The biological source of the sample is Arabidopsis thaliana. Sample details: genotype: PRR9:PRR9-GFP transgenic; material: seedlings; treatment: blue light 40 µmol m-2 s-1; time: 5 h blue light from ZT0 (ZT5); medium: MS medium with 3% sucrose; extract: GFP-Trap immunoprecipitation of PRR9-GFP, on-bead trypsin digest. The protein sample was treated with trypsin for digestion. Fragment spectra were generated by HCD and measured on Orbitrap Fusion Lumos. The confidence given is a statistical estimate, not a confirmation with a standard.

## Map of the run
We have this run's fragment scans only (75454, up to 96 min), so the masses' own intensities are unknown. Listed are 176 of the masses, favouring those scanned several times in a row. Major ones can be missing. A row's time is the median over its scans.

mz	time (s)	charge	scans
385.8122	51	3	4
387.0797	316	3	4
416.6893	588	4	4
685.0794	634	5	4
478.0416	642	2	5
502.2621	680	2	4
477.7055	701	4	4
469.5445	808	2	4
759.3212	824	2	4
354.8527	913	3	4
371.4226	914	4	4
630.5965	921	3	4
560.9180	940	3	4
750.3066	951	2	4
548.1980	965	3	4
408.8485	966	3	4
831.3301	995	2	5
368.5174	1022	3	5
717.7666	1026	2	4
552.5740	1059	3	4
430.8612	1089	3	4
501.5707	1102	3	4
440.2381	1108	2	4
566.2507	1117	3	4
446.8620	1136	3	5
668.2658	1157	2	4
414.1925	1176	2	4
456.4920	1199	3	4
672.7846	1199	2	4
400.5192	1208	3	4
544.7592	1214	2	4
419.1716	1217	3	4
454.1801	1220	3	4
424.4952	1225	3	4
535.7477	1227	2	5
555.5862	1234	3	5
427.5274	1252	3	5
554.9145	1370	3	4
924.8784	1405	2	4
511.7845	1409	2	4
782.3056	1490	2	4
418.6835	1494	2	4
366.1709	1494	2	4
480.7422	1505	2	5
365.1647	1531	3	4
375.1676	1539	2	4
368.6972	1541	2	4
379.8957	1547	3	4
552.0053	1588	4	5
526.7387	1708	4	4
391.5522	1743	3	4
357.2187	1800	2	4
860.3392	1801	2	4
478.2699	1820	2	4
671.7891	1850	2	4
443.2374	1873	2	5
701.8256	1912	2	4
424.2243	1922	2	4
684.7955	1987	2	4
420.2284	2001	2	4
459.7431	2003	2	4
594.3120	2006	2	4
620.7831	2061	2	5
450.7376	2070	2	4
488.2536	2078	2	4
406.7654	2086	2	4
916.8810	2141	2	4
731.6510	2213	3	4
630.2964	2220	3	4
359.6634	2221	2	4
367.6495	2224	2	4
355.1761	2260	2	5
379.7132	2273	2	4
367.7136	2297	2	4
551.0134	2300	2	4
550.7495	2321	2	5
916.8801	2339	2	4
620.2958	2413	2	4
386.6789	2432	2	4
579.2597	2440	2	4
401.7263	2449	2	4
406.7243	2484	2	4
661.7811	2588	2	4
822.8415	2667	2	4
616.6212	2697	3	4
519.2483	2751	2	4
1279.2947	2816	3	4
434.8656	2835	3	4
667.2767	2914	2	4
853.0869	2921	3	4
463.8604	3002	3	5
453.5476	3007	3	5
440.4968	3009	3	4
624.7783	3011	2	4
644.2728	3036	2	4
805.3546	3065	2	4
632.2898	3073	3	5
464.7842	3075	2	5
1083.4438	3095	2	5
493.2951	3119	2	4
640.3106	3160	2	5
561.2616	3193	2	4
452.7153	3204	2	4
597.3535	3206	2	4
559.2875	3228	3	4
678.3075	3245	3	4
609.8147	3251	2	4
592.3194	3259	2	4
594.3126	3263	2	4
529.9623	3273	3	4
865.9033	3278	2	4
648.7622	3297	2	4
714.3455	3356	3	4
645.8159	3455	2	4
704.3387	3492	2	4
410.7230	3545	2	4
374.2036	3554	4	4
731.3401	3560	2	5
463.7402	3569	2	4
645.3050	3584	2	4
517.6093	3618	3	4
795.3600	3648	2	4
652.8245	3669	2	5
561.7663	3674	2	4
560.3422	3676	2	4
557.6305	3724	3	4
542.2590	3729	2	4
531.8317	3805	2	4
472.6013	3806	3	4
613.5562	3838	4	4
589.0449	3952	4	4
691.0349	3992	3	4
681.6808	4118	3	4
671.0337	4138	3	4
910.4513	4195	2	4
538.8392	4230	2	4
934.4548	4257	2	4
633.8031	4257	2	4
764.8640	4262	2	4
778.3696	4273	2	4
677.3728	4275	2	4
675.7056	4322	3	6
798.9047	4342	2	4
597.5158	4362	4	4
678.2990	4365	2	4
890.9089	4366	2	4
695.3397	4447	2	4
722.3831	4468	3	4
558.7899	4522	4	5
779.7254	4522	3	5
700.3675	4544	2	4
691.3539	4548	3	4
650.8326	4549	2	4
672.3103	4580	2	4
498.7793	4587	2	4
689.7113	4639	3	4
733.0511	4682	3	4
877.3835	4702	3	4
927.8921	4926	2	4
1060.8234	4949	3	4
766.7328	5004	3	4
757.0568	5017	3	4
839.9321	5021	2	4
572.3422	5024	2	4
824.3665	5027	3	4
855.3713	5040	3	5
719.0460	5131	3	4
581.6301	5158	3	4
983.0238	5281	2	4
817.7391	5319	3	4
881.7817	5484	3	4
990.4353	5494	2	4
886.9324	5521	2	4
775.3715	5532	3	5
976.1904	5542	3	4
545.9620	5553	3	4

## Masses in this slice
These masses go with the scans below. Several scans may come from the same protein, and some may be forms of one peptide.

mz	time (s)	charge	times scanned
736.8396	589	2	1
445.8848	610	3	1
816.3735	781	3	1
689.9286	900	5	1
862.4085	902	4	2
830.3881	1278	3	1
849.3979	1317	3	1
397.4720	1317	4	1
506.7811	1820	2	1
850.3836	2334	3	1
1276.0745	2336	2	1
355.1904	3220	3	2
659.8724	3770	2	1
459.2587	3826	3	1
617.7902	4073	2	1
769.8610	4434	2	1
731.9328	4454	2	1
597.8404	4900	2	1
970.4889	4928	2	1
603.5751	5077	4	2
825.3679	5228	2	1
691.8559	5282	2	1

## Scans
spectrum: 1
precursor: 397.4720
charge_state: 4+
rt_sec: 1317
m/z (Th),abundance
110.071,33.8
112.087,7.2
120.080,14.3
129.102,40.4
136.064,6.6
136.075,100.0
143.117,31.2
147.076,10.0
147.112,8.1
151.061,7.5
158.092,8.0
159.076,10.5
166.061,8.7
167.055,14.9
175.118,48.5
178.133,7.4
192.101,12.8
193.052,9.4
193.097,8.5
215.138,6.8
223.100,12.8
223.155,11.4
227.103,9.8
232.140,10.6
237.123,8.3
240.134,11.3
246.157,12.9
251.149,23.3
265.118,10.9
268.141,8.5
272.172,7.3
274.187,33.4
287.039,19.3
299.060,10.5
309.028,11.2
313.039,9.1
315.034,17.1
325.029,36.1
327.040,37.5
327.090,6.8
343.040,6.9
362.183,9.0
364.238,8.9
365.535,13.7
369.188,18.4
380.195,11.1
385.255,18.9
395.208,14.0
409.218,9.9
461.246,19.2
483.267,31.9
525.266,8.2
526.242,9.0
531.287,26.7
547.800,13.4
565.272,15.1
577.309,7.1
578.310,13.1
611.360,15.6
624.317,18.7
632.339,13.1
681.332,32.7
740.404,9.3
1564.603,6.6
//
Ion assignments:
175.118 → y(1)
272.172 → y(2)
483.267 → y(4)
611.360 → y(5)
740.404 → y(6)
547.800 → y(9)(2+)
365.535 → y(9)(3+)
251.149 → b(2)
364.238 → b(3)
158.092 → y(1)-NH3
369.188 → y(3)-NH3
223.155 → a(2)
362.183 → int(HLE-H2O)
380.195 → int(HLE)
110.071 → immonium H
112.087 → immonium R-NH3
Potential peptides:
#1 LHLEPEKEKPNPR, probability 0.99

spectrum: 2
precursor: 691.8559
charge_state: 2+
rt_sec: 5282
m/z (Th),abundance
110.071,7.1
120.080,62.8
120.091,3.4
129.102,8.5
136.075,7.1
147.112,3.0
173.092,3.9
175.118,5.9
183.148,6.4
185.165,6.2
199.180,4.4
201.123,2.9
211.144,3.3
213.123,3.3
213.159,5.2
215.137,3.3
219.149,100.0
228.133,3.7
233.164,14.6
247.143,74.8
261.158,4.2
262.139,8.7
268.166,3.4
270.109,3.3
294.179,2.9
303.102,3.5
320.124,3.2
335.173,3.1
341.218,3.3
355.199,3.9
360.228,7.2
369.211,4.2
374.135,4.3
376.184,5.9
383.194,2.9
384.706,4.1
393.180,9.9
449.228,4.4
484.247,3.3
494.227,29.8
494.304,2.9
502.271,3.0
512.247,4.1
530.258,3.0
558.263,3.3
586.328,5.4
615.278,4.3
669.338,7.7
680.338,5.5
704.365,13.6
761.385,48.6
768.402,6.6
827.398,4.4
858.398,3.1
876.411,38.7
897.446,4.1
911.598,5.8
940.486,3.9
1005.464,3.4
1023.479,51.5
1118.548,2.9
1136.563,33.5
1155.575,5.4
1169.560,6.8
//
Ion assignments:
147.112 → y(1)
262.139 → y(2)
393.180 → y(3)
494.227 → y(4)
704.365 → y(6)
761.385 → y(7)
876.411 → y(8)
1023.479 → y(9)
512.247 → y(9)(2+)
1136.563 → y(10)
247.143 → b(2)
360.228 → b(3)
129.102 → y(1)-H2O
858.398 → y(8)-H2O
1005.464 → y(9)-H2O
1118.548 → y(10)-H2O
219.149 → a(2)
183.148 → int(PI-CO)
185.165 → int(VI-CO)
211.144 → int(PI)
213.159 → int(VI)
215.137 → int(IT)
233.164 → int(IF-CO)
261.158 → int(IF)
268.166 → int(GPI)
270.109 → int(DGP)
320.124 → int(FDG)
369.211 → int(GPIT)
376.184 → int(IFD)
383.194 → int(DGPI)
120.080 → immonium F
Potential peptides:
#1 FVIFDGPITMDK, probability 0.99
Looks chimeric with: LLGSALFGVGEYR, 2+, precursor 691.37. Ions: y(1) 175.118, y(6) 680.338, y(7) 827.398, y(8) 940.486, y(11) 1155.575

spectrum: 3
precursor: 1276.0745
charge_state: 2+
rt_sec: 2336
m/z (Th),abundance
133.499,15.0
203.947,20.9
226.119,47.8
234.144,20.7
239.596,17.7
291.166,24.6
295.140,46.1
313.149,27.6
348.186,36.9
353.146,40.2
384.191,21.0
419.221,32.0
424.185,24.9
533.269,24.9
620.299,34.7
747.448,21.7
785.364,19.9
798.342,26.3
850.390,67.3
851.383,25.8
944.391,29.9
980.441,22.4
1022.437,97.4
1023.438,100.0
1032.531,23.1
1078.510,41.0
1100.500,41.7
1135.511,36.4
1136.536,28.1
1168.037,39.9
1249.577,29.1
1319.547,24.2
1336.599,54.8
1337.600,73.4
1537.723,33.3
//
Ion assignments:
234.144 → y(2)
291.166 → y(3)
348.186 → y(4)
419.221 → y(5)
533.269 → y(6)
620.299 → y(7)
850.390 → y(9)
1022.437 → y(11)
1135.511 → y(12)
1249.577 → y(13)
1336.599 → y(14)
313.149 → b(3)
295.140 → b(3)-H2O
353.146 → b(4)-NH3
424.185 → b(5)-NH3
226.119 → int(PGA)
1023.438 → y(11) isotope
1337.600 → y(14) isotope
Potential peptides:
#1 TNPGASAGGNGETVSNIGDTESNAGGSK picked at isotope +2, probability 0.85

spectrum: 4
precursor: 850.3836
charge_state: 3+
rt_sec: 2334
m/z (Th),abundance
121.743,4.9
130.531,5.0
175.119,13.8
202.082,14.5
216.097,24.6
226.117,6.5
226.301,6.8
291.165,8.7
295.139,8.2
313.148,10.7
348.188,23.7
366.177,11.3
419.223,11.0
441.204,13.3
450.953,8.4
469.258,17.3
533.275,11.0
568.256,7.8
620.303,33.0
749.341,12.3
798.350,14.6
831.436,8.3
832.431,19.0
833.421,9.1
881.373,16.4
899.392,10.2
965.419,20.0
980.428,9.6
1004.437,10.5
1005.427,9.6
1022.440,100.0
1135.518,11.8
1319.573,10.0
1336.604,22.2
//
Ion assignments:
291.165 → y(3)
348.188 → y(4)
419.223 → y(5)
533.275 → y(6)
620.303 → y(7)
749.341 → y(8)
965.419 → y(10)
1022.440 → y(11)
1135.518 → y(12)
568.256 → y(12)(2+)
1336.604 → y(14)
216.097 → b(2)
313.148 → b(3)
441.204 → b(5)
366.177 → y(8)-H2O(2+)
1004.437 → y(11)-H2O
1005.427 → y(11)-NH3
1319.573 → y(14)-NH3
295.139 → b(3)-H2O
202.082 → int(SN)
226.117 → int(PGA)
Potential peptides:
#1 TNPGASAGGNGETVSNIGDTESNAGGSK, probability 0.90

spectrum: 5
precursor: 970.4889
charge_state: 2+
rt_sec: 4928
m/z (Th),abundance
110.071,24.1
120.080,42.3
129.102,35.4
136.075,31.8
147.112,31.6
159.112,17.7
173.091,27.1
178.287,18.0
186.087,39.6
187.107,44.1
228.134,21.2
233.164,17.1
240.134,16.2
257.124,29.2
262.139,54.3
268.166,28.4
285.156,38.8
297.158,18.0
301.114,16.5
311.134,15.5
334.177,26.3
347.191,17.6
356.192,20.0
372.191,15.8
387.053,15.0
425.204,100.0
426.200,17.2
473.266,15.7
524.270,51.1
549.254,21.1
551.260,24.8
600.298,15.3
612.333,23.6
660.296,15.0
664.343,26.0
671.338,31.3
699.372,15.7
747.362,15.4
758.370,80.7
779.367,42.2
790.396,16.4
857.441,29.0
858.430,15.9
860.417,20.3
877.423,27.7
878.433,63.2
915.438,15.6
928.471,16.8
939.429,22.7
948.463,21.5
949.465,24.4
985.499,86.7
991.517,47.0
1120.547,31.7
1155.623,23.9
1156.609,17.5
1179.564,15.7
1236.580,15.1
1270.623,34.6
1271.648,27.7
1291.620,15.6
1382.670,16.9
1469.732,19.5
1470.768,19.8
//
Ion assignments:
147.112 → y(1)
262.139 → y(2)
425.204 → y(3)
524.270 → y(4)
671.338 → y(5)
758.370 → y(6)
857.441 → y(7)
928.471 → y(8)
985.499 → y(9)
1270.623 → y(12)
1469.732 → y(14)
187.107 → b(2)
129.102 → y(1)-H2O
790.396 → y(15)-H2O(2+)
268.166 → b(3)-H2O
159.112 → a(2)
186.087 → int(GQ)
228.134 → int(GIG)
257.124 → int(GQA)
285.156 → int(VGQ)
301.114 → int(QDG)
334.177 → int(VSF)
356.192 → int(VGQA)
120.080 → immonium F
136.075 → immonium Y
Potential peptides:
#1 VSVGQAQDGIGAVSFVYDK, probability 0.99
Looks chimeric with: TPQTALSSQVDAVSSEADTAASLQSDAEK, 3+, precursor 969.79. Ions: y(3) 347.191, y(5) 549.254, b(6) 612.333, y(8) 877.423, y(9) 948.463, y(11) 1120.547

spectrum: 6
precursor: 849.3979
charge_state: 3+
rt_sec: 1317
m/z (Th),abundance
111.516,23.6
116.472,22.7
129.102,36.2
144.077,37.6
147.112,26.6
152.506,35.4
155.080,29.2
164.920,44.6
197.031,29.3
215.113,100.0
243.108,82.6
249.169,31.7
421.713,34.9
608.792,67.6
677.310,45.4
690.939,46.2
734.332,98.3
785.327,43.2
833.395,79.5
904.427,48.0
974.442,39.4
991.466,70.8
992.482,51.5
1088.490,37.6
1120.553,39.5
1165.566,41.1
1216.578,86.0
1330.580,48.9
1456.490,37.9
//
Ion assignments:
147.112 → y(1)
677.310 → y(6)
734.332 → y(7)
833.395 → y(8)
904.427 → y(9)
991.466 → y(10)
243.108 → b(2)
608.792 → b(14)(2+)
1330.580 → b(15)
129.102 → y(1)-H2O
974.442 → y(10)-NH3
144.077 → a(1)
215.113 → a(2)
155.080 → int(PG)
Potential peptides:
#1 [Carbamidomethyl]-NAGGSKPSSGSAGTNPGASAVGNGETEK, probability 0.30

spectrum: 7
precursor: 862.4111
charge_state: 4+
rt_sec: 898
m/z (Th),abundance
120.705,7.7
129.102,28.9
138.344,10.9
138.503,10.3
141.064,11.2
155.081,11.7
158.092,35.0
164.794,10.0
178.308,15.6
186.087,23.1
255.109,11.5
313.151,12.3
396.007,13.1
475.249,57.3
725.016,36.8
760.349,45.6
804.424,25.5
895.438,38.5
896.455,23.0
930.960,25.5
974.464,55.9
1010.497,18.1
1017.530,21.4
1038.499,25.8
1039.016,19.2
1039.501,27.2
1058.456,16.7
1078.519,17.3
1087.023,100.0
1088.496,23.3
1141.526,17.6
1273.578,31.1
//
Ion assignments:
475.249 → y(5)
804.424 → y(9)
1017.530 → y(11)
895.438 → y(19)(2+)
930.960 → y(20)(2+)
974.464 → y(21)(2+)
1038.499 → y(23)(2+)
1087.023 → y(24)(2+)
725.016 → y(24)(3+)
186.087 → b(2)
1273.578 → b(15)
129.102 → y(1)-H2O
1078.519 → y(24)-NH3(2+)
1141.526 → b(14)-H2O
158.092 → a(2)
155.081 → int(PG)
313.151 → int(TNP)
Potential peptides:
#1 NAGGSKPSSGSAGTNPGASAGGNGETEKNVGGSKPSSGK picked at isotope +1, probability 0.60

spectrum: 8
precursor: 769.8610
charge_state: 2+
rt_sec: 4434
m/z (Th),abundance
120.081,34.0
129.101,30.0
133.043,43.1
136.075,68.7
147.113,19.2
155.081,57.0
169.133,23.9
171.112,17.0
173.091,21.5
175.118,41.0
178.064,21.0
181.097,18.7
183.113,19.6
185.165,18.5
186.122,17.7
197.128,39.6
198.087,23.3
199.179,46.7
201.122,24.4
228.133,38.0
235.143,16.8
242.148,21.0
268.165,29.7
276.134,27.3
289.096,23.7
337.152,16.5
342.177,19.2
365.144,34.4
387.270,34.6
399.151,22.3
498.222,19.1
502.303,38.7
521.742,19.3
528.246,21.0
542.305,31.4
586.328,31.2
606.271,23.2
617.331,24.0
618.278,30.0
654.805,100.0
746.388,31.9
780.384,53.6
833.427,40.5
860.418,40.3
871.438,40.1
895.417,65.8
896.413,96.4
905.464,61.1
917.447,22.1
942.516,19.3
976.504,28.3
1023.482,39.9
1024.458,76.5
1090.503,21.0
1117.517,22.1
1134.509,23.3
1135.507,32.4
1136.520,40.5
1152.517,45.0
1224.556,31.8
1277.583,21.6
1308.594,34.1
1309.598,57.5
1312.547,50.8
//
Ion assignments:
175.118 → y(1)
387.270 → y(3)
502.303 → y(4)
617.331 → y(5)
780.384 → y(6)
895.417 → y(7)
1024.458 → y(8)
1152.517 → y(9)
1312.547 → y(10)
1134.509 → y(9)-H2O
1135.507 → y(9)-NH3
199.179 → a(2)
133.043 → immonium C(cam)
136.075 → immonium Y
1136.520 → y(9)-NH3 isotope
Potential peptides:
#1 LLC[Carbamidomethyl]QEDYDDVLR, probability 0.99

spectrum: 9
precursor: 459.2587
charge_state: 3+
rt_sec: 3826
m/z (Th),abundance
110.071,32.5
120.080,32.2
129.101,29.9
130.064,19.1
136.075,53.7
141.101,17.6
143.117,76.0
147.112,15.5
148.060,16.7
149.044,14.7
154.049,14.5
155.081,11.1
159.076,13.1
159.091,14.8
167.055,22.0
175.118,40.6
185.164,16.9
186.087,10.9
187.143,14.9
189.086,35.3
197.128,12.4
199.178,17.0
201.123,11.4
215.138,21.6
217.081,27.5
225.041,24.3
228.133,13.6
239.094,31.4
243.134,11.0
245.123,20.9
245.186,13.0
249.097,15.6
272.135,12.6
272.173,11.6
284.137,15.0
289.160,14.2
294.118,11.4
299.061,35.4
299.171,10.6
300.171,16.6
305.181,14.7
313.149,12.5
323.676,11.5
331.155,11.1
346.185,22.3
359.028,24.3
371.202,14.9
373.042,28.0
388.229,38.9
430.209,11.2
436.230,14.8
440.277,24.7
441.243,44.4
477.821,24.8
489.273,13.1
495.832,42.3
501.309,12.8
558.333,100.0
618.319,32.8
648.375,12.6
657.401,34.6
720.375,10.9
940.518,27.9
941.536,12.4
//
Ion assignments:
175.118 → y(1)
289.160 → y(2)
388.229 → y(3)
501.309 → y(4)
558.333 → y(5)
657.401 → y(6)
940.518 → y(8)
299.171 → b(2)
436.230 → b(3)
272.135 → y(2)-NH3
371.202 → y(3)-NH3
143.117 → a(1)
110.071 → immonium H
159.091 → immonium W
Potential peptides:
#1 [Carbamidomethyl]-LQHPWVGIVNR, probability 0.70

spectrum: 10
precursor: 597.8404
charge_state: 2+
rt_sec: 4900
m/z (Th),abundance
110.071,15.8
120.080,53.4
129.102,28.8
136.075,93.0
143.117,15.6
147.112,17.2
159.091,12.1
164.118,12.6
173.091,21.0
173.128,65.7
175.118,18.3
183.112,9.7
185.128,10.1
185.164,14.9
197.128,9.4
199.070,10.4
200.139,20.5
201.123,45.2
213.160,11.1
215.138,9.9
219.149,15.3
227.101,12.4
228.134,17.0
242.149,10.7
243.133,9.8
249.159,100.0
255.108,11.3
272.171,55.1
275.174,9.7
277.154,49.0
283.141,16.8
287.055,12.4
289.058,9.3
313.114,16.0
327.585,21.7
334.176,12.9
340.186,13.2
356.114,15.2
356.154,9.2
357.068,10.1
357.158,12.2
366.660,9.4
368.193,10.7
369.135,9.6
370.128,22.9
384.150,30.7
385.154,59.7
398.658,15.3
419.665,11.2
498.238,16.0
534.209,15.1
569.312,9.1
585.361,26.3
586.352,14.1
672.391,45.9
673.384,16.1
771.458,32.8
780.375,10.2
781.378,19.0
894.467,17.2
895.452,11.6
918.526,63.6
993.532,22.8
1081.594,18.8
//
Ion assignments:
147.112 → y(1)
585.361 → y(5)
672.391 → y(6)
771.458 → y(7)
918.526 → y(8)
1081.594 → y(9)
277.154 → b(2)
129.102 → y(1)-H2O
249.159 → a(2)
334.176 → int(FVS)
340.186 → int(PEI)
120.080 → immonium F
136.075 → immonium Y
Potential peptides:
#1 IYFVSPEIVK, probability 0.99

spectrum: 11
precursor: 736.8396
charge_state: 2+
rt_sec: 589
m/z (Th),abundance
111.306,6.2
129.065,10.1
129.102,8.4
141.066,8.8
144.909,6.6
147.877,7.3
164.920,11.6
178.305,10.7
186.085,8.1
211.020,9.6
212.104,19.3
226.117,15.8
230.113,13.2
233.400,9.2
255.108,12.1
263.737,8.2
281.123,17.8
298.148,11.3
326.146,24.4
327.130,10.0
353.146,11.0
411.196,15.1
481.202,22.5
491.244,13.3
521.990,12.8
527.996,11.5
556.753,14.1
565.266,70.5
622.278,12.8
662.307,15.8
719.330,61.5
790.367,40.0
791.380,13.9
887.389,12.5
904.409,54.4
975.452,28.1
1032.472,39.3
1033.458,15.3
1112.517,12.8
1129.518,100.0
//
Ion assignments:
491.244 → y(5)
662.307 → y(7)
719.330 → y(8)
790.367 → y(9)
904.409 → y(10)
975.452 → y(11)
1032.472 → y(12)
1129.518 → y(13)
565.266 → y(13)(2+)
622.278 → y(14)(2+)
129.065 → b(2)
230.113 → b(3)
129.102 → y(1)-H2O
887.389 → y(10)-NH3
556.753 → y(13)-NH3(2+)
212.104 → b(3)-H2O
326.146 → b(4)-H2O
327.130 → b(4)-NH3
481.202 → b(6)-NH3
186.085 → int(AN)
226.117 → int(PGA)
411.196 → int(PGANA)
Potential peptides:
#1 AGTNPGANAGGNGGTEK, probability 0.99

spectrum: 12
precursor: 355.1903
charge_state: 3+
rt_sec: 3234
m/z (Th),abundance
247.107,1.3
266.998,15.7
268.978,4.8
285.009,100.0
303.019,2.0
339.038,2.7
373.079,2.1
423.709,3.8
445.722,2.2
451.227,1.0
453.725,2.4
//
Ion assignments: -
Potential peptides:
#1 IRTEM[Oxidation]ELR, probability 0.60

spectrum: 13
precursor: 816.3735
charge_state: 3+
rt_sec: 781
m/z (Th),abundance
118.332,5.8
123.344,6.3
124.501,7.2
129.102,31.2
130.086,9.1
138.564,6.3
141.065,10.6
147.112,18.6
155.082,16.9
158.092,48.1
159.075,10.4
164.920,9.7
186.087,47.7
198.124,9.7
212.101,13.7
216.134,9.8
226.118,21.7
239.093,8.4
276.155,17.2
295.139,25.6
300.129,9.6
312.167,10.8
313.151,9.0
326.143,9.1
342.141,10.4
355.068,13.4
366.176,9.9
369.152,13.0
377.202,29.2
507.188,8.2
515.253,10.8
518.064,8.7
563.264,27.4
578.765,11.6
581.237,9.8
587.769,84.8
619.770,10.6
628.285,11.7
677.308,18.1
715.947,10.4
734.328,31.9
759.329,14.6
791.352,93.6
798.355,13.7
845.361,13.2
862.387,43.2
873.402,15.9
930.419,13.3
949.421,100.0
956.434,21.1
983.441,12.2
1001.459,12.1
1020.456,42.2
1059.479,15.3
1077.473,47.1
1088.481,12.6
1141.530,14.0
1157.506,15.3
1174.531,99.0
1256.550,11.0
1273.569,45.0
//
Ion assignments:
147.112 → y(1)
276.155 → y(2)
377.202 → y(3)
563.264 → y(5)
677.308 → y(6)
734.328 → y(7)
791.352 → y(8)
862.387 → y(9)
949.421 → y(10)
1020.456 → y(11)
1077.473 → y(12)
1174.531 → y(13)
587.769 → y(13)(2+)
186.087 → b(2)
300.129 → b(4)
515.253 → b(6)
930.419 → b(11)
1001.459 → b(12)
1273.569 → b(15)
129.102 → y(1)-H2O
130.086 → y(1)-NH3
845.361 → y(9)-NH3
1157.506 → y(13)-NH3
578.765 → y(13)-H2O(2+)
369.152 → b(5)-H2O
983.441 → b(12)-H2O
1141.530 → b(14)-H2O
1256.550 → b(15)-NH3
628.285 → b(15)-H2O(2+)
158.092 → a(2)
141.065 → int(SA-H2O)
155.082 → int(PG)
159.075 → int(SA)
198.124 → int(SK-H2O)
212.101 → int(NP)
216.134 → int(SK)
226.118 → int(PGA)
295.139 → int(TNP-H2O)
313.151 → int(TNP)
Potential peptides:
#1 NAGGSKPSSGSAGTNPGASAGGNGETEK, probability 0.99

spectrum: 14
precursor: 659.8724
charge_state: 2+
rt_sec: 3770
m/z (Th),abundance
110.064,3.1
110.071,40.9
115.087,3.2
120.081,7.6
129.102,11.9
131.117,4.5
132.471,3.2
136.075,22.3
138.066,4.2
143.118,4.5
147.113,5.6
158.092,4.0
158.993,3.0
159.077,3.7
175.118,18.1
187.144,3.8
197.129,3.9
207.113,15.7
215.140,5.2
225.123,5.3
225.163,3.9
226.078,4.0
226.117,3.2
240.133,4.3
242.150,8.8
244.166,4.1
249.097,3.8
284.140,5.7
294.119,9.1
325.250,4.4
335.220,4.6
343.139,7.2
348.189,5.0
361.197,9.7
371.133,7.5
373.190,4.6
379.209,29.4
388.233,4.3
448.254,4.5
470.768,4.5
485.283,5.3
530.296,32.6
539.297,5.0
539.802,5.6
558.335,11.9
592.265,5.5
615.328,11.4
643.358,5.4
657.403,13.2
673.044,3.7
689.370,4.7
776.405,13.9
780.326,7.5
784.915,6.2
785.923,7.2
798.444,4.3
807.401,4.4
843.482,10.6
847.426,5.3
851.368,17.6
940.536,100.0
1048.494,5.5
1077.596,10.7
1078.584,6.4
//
Ion assignments:
175.118 → y(1)
388.233 → y(3)
558.335 → y(5)
657.403 → y(6)
843.482 → y(7)
940.536 → y(8)
470.768 → y(8)(2+)
1077.596 → y(9)
539.297 → y(9)(2+)
242.150 → b(2)
379.209 → b(3)
158.092 → y(1)-NH3
225.123 → b(2)-NH3
361.197 → b(3)-H2O
284.140 → int(PW)
110.071 → immonium H
539.802 → y(9)(2+) isotope
Potential peptides:
#1 LQHPWVGIVNR, probability 0.99

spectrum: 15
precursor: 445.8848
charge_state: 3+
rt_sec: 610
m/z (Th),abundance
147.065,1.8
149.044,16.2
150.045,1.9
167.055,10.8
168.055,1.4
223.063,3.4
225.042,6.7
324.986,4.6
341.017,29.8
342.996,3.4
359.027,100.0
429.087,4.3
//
Ion assignments: -
Potential peptides: no confident match

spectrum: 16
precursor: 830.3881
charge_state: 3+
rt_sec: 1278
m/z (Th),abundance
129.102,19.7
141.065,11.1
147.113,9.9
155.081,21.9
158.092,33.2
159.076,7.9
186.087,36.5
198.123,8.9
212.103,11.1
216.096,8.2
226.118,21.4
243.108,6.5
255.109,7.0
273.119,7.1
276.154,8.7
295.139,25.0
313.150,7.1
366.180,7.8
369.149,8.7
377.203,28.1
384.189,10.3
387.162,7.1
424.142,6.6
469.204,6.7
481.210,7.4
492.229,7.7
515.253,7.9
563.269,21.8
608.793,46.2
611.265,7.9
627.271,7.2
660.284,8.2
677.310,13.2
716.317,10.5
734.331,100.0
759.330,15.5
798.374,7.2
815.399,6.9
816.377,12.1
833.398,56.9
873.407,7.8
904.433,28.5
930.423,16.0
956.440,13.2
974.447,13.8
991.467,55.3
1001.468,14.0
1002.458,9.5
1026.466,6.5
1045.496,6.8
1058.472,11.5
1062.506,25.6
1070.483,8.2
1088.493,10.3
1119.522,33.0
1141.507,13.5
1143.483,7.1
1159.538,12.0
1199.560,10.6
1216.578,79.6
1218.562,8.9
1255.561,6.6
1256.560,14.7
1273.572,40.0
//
Ion assignments:
147.113 → y(1)
276.154 → y(2)
377.203 → y(3)
563.269 → y(5)
677.310 → y(6)
734.331 → y(7)
833.398 → y(8)
904.433 → y(9)
991.467 → y(10)
1062.506 → y(11)
1119.522 → y(12)
1216.578 → y(13)
608.793 → y(13)(2+)
186.087 → b(2)
243.108 → b(3)
387.162 → b(5)
515.253 → b(6)
930.423 → b(11)
1001.468 → b(12)
1058.472 → b(13)
1159.538 → b(14)
1273.572 → b(15)
129.102 → y(1)-H2O
660.284 → y(6)-NH3
716.317 → y(7)-H2O
815.399 → y(8)-H2O
816.377 → y(8)-NH3
974.447 → y(10)-NH3
1199.560 → y(13)-NH3
369.149 → b(5)-H2O
492.229 → b(12)-H2O(2+)
1141.507 → b(14)-H2O
1255.561 → b(15)-H2O
1256.560 → b(15)-NH3
158.092 → a(2)
141.065 → int(SA-H2O)
155.081 → int(PG)
159.076 → int(SA)
212.103 → int(NP)
216.096 → int(TN)
226.118 → int(PGA)
255.109 → int(GTN-H2O)
273.119 → int(GTN)
295.139 → int(TNP-H2O)
313.150 → int(TNP)
384.189 → int(PGASA)
Potential peptides:
#1 NAGGSKPSSGSAGTNPGASAVGNGETEK, probability 0.99

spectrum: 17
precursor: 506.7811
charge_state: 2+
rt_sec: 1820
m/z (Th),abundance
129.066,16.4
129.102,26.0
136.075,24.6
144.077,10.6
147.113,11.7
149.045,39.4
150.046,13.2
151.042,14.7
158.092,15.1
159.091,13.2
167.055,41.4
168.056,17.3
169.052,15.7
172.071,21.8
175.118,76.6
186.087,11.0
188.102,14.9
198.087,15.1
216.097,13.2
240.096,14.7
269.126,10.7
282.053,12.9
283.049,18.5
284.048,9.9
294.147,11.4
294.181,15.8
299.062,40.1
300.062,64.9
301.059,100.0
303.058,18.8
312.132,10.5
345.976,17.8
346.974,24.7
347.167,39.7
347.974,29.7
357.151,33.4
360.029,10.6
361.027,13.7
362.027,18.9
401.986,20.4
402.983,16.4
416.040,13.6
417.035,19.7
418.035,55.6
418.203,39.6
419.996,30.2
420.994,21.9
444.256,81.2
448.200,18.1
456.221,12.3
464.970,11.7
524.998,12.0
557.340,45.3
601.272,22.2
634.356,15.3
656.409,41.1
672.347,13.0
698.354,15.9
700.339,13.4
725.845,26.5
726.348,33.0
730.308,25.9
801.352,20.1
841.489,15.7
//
Ion assignments:
175.118 → y(1)
444.256 → y(4)
557.340 → y(5)
656.409 → y(6)
841.489 → y(8)
172.071 → b(2)
357.151 → b(4)
456.221 → b(5)
158.092 → y(1)-NH3
144.077 → a(2)
Potential peptides:
#1 [Carbamidomethyl]-GGGQVIPTAR, probability 0.65

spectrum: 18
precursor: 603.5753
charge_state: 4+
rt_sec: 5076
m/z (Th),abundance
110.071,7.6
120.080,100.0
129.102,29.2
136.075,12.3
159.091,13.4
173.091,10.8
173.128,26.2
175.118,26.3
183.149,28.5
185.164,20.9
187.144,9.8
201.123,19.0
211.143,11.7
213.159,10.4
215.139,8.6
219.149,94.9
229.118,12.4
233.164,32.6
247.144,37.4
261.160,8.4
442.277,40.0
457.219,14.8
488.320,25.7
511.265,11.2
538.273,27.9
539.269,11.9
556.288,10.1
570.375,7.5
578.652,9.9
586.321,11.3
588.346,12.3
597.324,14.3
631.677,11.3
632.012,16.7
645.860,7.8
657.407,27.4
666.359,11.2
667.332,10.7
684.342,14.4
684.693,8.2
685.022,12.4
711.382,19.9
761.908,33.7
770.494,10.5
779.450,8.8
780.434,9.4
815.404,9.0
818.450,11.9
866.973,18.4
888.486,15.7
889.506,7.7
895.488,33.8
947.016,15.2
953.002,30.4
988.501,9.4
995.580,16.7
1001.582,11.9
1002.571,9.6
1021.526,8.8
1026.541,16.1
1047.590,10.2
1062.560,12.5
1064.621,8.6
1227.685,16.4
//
Ion assignments:
175.118 → y(1)
442.277 → y(4)
570.375 → y(5)
657.407 → y(6)
770.494 → y(7)
1047.590 → y(9)
588.346 → y(10)(2+)
645.860 → y(11)(2+)
711.382 → y(12)(2+)
761.908 → y(13)(2+)
818.450 → y(14)(2+)
866.973 → y(15)(2+)
895.488 → y(16)(2+)
597.324 → y(16)(3+)
953.002 → y(17)(2+)
1026.541 → y(18)(2+)
684.693 → y(18)(3+)
247.144 → b(2)
219.149 → a(2)
173.128 → int(LS-CO)
183.149 → int(PI-CO)
185.164 → int(VI-CO)
187.144 → int(IT-CO)
201.123 → int(LS)
211.143 → int(PI)
213.159 → int(VI)
215.139 → int(IT)
233.164 → int(IF-CO)
261.160 → int(IF)
120.080 → immonium F
136.075 → immonium Y
685.022 → y(18)(3+) isotope
Potential peptides:
#1 FVIFDGPITMDKNYLSKPVAR, probability 0.99

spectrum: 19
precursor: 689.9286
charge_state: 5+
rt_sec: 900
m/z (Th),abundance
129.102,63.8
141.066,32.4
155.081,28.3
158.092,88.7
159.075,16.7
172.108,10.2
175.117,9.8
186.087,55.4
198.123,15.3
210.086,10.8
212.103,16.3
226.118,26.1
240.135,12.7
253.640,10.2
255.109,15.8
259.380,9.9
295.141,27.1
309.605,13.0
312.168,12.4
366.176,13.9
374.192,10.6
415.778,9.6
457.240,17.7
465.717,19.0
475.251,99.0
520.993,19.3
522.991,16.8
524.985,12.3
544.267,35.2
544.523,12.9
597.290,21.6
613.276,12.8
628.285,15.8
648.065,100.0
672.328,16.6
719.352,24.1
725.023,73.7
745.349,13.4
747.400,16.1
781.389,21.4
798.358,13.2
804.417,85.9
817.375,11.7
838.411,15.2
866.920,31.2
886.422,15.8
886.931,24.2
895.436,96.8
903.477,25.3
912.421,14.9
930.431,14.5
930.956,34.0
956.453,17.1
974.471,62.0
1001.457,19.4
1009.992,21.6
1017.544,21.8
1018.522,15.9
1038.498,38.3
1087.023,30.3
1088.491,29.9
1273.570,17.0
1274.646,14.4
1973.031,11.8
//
Relative to scan 13, this peptide measures about 998.51 Da heavier. Recurring here: that scan's b(2), b(11), b(12) and b(15). Moved by the same mass, divided by the ion's charge: that scan's y(2) to 1274.646 (y(13) here), y(13)(2+) to 1087.023 (y(24)(2+) here).
Ion assignments:
475.251 → y(5)
747.400 → y(8)
804.417 → y(9)
903.477 → y(10)
1017.544 → y(11)
1274.646 → y(13)
781.389 → y(16)(2+)
838.411 → y(17)(2+)
866.920 → y(18)(2+)
895.436 → y(19)(2+)
597.290 → y(19)(3+)
930.956 → y(20)(2+)
974.471 → y(21)(2+)
1009.992 → y(22)(2+)
1038.498 → y(23)(2+)
1087.023 → y(24)(2+)
725.023 → y(24)(3+)
186.087 → b(2)
930.431 → b(11)
465.717 → b(11)(2+)
1001.457 → b(12)
1273.570 → b(15)
129.102 → y(1)-H2O
457.240 → y(5)-H2O
886.422 → y(19)-H2O(2+)
886.931 → y(19)-NH3(2+)
912.421 → b(11)-H2O
628.285 → b(15)-H2O(2+)
158.092 → a(2)
141.066 → int(SA-H2O)
155.081 → int(PG)
159.075 → int(SA)
212.103 → int(NP)
226.118 → int(PGA)
Potential peptides:
#1 NAGGSKPSSGSAGTNPGASAGGNGETEKNVGGSKPSSGK, probability 0.90

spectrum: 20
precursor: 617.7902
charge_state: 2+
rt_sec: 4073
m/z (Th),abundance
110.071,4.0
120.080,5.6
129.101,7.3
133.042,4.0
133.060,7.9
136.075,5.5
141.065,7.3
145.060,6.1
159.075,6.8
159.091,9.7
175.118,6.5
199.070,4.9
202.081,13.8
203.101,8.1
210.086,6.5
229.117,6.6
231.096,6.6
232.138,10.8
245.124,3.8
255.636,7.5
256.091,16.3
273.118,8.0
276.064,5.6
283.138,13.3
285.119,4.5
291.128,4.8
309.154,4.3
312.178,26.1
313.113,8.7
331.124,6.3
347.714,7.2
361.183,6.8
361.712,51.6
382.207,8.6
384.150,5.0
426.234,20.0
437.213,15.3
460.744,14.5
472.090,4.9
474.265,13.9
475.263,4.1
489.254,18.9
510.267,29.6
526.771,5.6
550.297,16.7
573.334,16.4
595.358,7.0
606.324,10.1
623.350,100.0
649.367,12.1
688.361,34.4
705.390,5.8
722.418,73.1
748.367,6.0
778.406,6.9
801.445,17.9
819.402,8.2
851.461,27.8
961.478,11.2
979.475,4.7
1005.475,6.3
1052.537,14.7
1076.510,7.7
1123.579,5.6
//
Ion assignments:
175.118 → y(1)
232.138 → y(2)
361.183 → y(3)
474.265 → y(4)
573.334 → y(5)
688.361 → y(6)
801.445 → y(7)
961.478 → y(8)
1076.510 → y(9)
159.075 → b(2)
141.065 → b(2)-H2O
256.091 → b(3)-H2O
133.042 → immonium C(cam)
Potential peptides:
#1 GTDC[Carbamidomethyl]LDVLEGR, probability 0.99

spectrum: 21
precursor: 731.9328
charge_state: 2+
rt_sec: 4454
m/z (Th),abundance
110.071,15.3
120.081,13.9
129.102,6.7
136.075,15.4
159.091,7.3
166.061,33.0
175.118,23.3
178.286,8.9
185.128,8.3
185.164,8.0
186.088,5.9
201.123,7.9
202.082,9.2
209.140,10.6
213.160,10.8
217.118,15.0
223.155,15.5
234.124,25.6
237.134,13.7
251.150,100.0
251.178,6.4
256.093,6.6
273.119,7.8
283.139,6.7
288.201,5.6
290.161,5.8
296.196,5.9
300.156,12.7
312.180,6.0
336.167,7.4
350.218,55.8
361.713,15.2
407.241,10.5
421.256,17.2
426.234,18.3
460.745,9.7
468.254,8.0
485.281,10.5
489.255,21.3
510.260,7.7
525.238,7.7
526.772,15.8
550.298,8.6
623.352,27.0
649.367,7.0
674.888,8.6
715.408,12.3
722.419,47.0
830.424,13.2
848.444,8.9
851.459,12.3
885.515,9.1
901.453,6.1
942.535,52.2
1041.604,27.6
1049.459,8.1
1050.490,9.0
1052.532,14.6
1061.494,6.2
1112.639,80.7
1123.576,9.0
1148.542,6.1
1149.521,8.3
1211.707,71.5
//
Ion assignments:
175.118 → y(1)
288.201 → y(2)
715.408 → y(6)
885.515 → y(8)
942.535 → y(9)
1041.604 → y(10)
1112.639 → y(11)
1211.707 → y(12)
674.888 → y(13)(2+)
251.150 → b(2)
350.218 → b(3)
421.256 → b(4)
223.155 → a(2)
722.419 → precursor-H2O(2+)
209.140 → int(HV-CO)
237.134 → int(HV)
300.156 → int(GIE)
407.241 → int(HVAV)
110.071 → immonium H
Potential peptides:
#1 IHVAVGGLGIEQIR picked at isotope +1, probability 0.99

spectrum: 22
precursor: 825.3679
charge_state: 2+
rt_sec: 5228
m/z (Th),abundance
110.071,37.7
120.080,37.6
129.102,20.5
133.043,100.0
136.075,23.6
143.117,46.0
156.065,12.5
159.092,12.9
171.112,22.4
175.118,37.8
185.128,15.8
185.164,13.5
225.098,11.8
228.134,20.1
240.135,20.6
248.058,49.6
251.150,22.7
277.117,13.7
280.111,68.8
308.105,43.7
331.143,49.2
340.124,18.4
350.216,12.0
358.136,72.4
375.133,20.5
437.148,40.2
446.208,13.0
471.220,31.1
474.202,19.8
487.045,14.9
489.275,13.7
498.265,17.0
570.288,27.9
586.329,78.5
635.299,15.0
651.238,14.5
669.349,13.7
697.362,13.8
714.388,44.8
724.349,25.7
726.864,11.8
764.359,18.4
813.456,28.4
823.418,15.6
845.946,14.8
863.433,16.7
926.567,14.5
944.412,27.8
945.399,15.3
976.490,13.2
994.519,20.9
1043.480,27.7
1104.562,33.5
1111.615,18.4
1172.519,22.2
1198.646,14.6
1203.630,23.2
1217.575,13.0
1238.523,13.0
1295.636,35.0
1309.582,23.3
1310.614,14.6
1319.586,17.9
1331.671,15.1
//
Ion assignments:
358.136 → y(3)
471.220 → y(4)
570.288 → y(5)
669.349 → y(6)
944.412 → y(8)
1043.480 → y(9)
1172.519 → y(10)
1319.586 → y(11)
171.112 → b(2)
331.143 → b(3)
340.124 → y(3)-H2O
143.117 → a(2)
350.216 → int(VLH)
375.133 → int(VC[Carbamidomethyl]D)
437.148 → int(C[Carbamidomethyl]FE)
474.202 → int(VC[Carbamidomethyl]DV)
110.071 → immonium H
120.080 → immonium F
133.043 → immonium C(cam)
Potential peptides:
#1 GIC[Carbamidomethyl]FEVC[Carbamidomethyl]DVVLHSD, probability 0.99

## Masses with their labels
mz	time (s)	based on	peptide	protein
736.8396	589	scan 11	AGTNPGANAGGNGGTEK	JAL5
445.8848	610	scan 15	not assigned	-
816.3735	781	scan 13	NAGGSKPSSGSAGTNPGASAGGNGETEK	JAL5
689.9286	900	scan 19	NAGGSKPSSGSAGTNPGASAGGNGETEKNVGGSKPSSGK	JAL5
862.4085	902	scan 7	NAGGSKPSSGSAGTNPGASAGGNGETEKNVGGSKPSSGK picked at isotope +1 (uncertain)	JAL5, if the peptide is right
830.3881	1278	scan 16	NAGGSKPSSGSAGTNPGASAVGNGETEK	JAL5
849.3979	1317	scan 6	[Carbamidomethyl]-NAGGSKPSSGSAGTNPGASAVGNGETEK (only a guess)	JAL5, if the peptide is right
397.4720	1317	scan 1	LHLEPEKEKPNPR	DRP1C
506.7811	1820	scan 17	[Carbamidomethyl]-GGGQVIPTAR (uncertain)	LOS1, if the peptide is right
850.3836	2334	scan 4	TNPGASAGGNGETVSNIGDTESNAGGSK	JAL5
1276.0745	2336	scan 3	TNPGASAGGNGETVSNIGDTESNAGGSK picked at isotope +2	JAL5
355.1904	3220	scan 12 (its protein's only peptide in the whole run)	IRTEM[Oxidation]ELR (uncertain)	Helicase protein with RING/U-box domain-containing protein (A0A1P8AWF9), if the peptide is right (rests on one peptide)
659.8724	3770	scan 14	LQHPWVGIVNR	DRP1C (or a close relative)
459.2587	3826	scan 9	[Carbamidomethyl]-LQHPWVGIVNR (uncertain)	DRP1C (or a close relative), if the peptide is right
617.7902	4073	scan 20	GTDC[Carbamidomethyl]LDVLEGR	DRP1C
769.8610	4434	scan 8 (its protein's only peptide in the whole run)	LLC[Carbamidomethyl]QEDYDDVLR	CPK12 (rests on one peptide)
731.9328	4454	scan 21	IHVAVGGLGIEQIR picked at isotope +1	JAL5
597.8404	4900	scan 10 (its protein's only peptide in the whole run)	IYFVSPEIVK	PYRB (rests on one peptide)
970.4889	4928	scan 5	VSVGQAQDGIGAVSFVYDK	JAL34
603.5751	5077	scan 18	FVIFDGPITMDKNYLSKPVAR	DIR6
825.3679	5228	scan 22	GIC[Carbamidomethyl]FEVC[Carbamidomethyl]DVVLHSD	LOS1
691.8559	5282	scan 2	FVIFDGPITMDK	DIR6

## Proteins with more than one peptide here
- Scans 1, 14 and 20: 3 peptides of Phragmoplastin DRP1C (DRP1C, Q8LF21). These scans cover residues 220-230, 234-244 and 496-508 of its 614 residues. 1 of the peptides could also come from a close relative. Scan 9 may belong here too.
- Scans 2 and 18: 2 peptides of Dirigent protein 6 (DIR6, Q9SUQ8). These scans cover residues 79-99 of its 187 residues.
- Scans 3, 4, 11, 13, 16, 19 and 21: 6 peptides of Jacalin-related lectin 5 (JAL5, Q9ZU23). These scans cover residues 167-250, 264-291 and 456-469 of its 730 residues. Scans 6 and 7 may belong here too.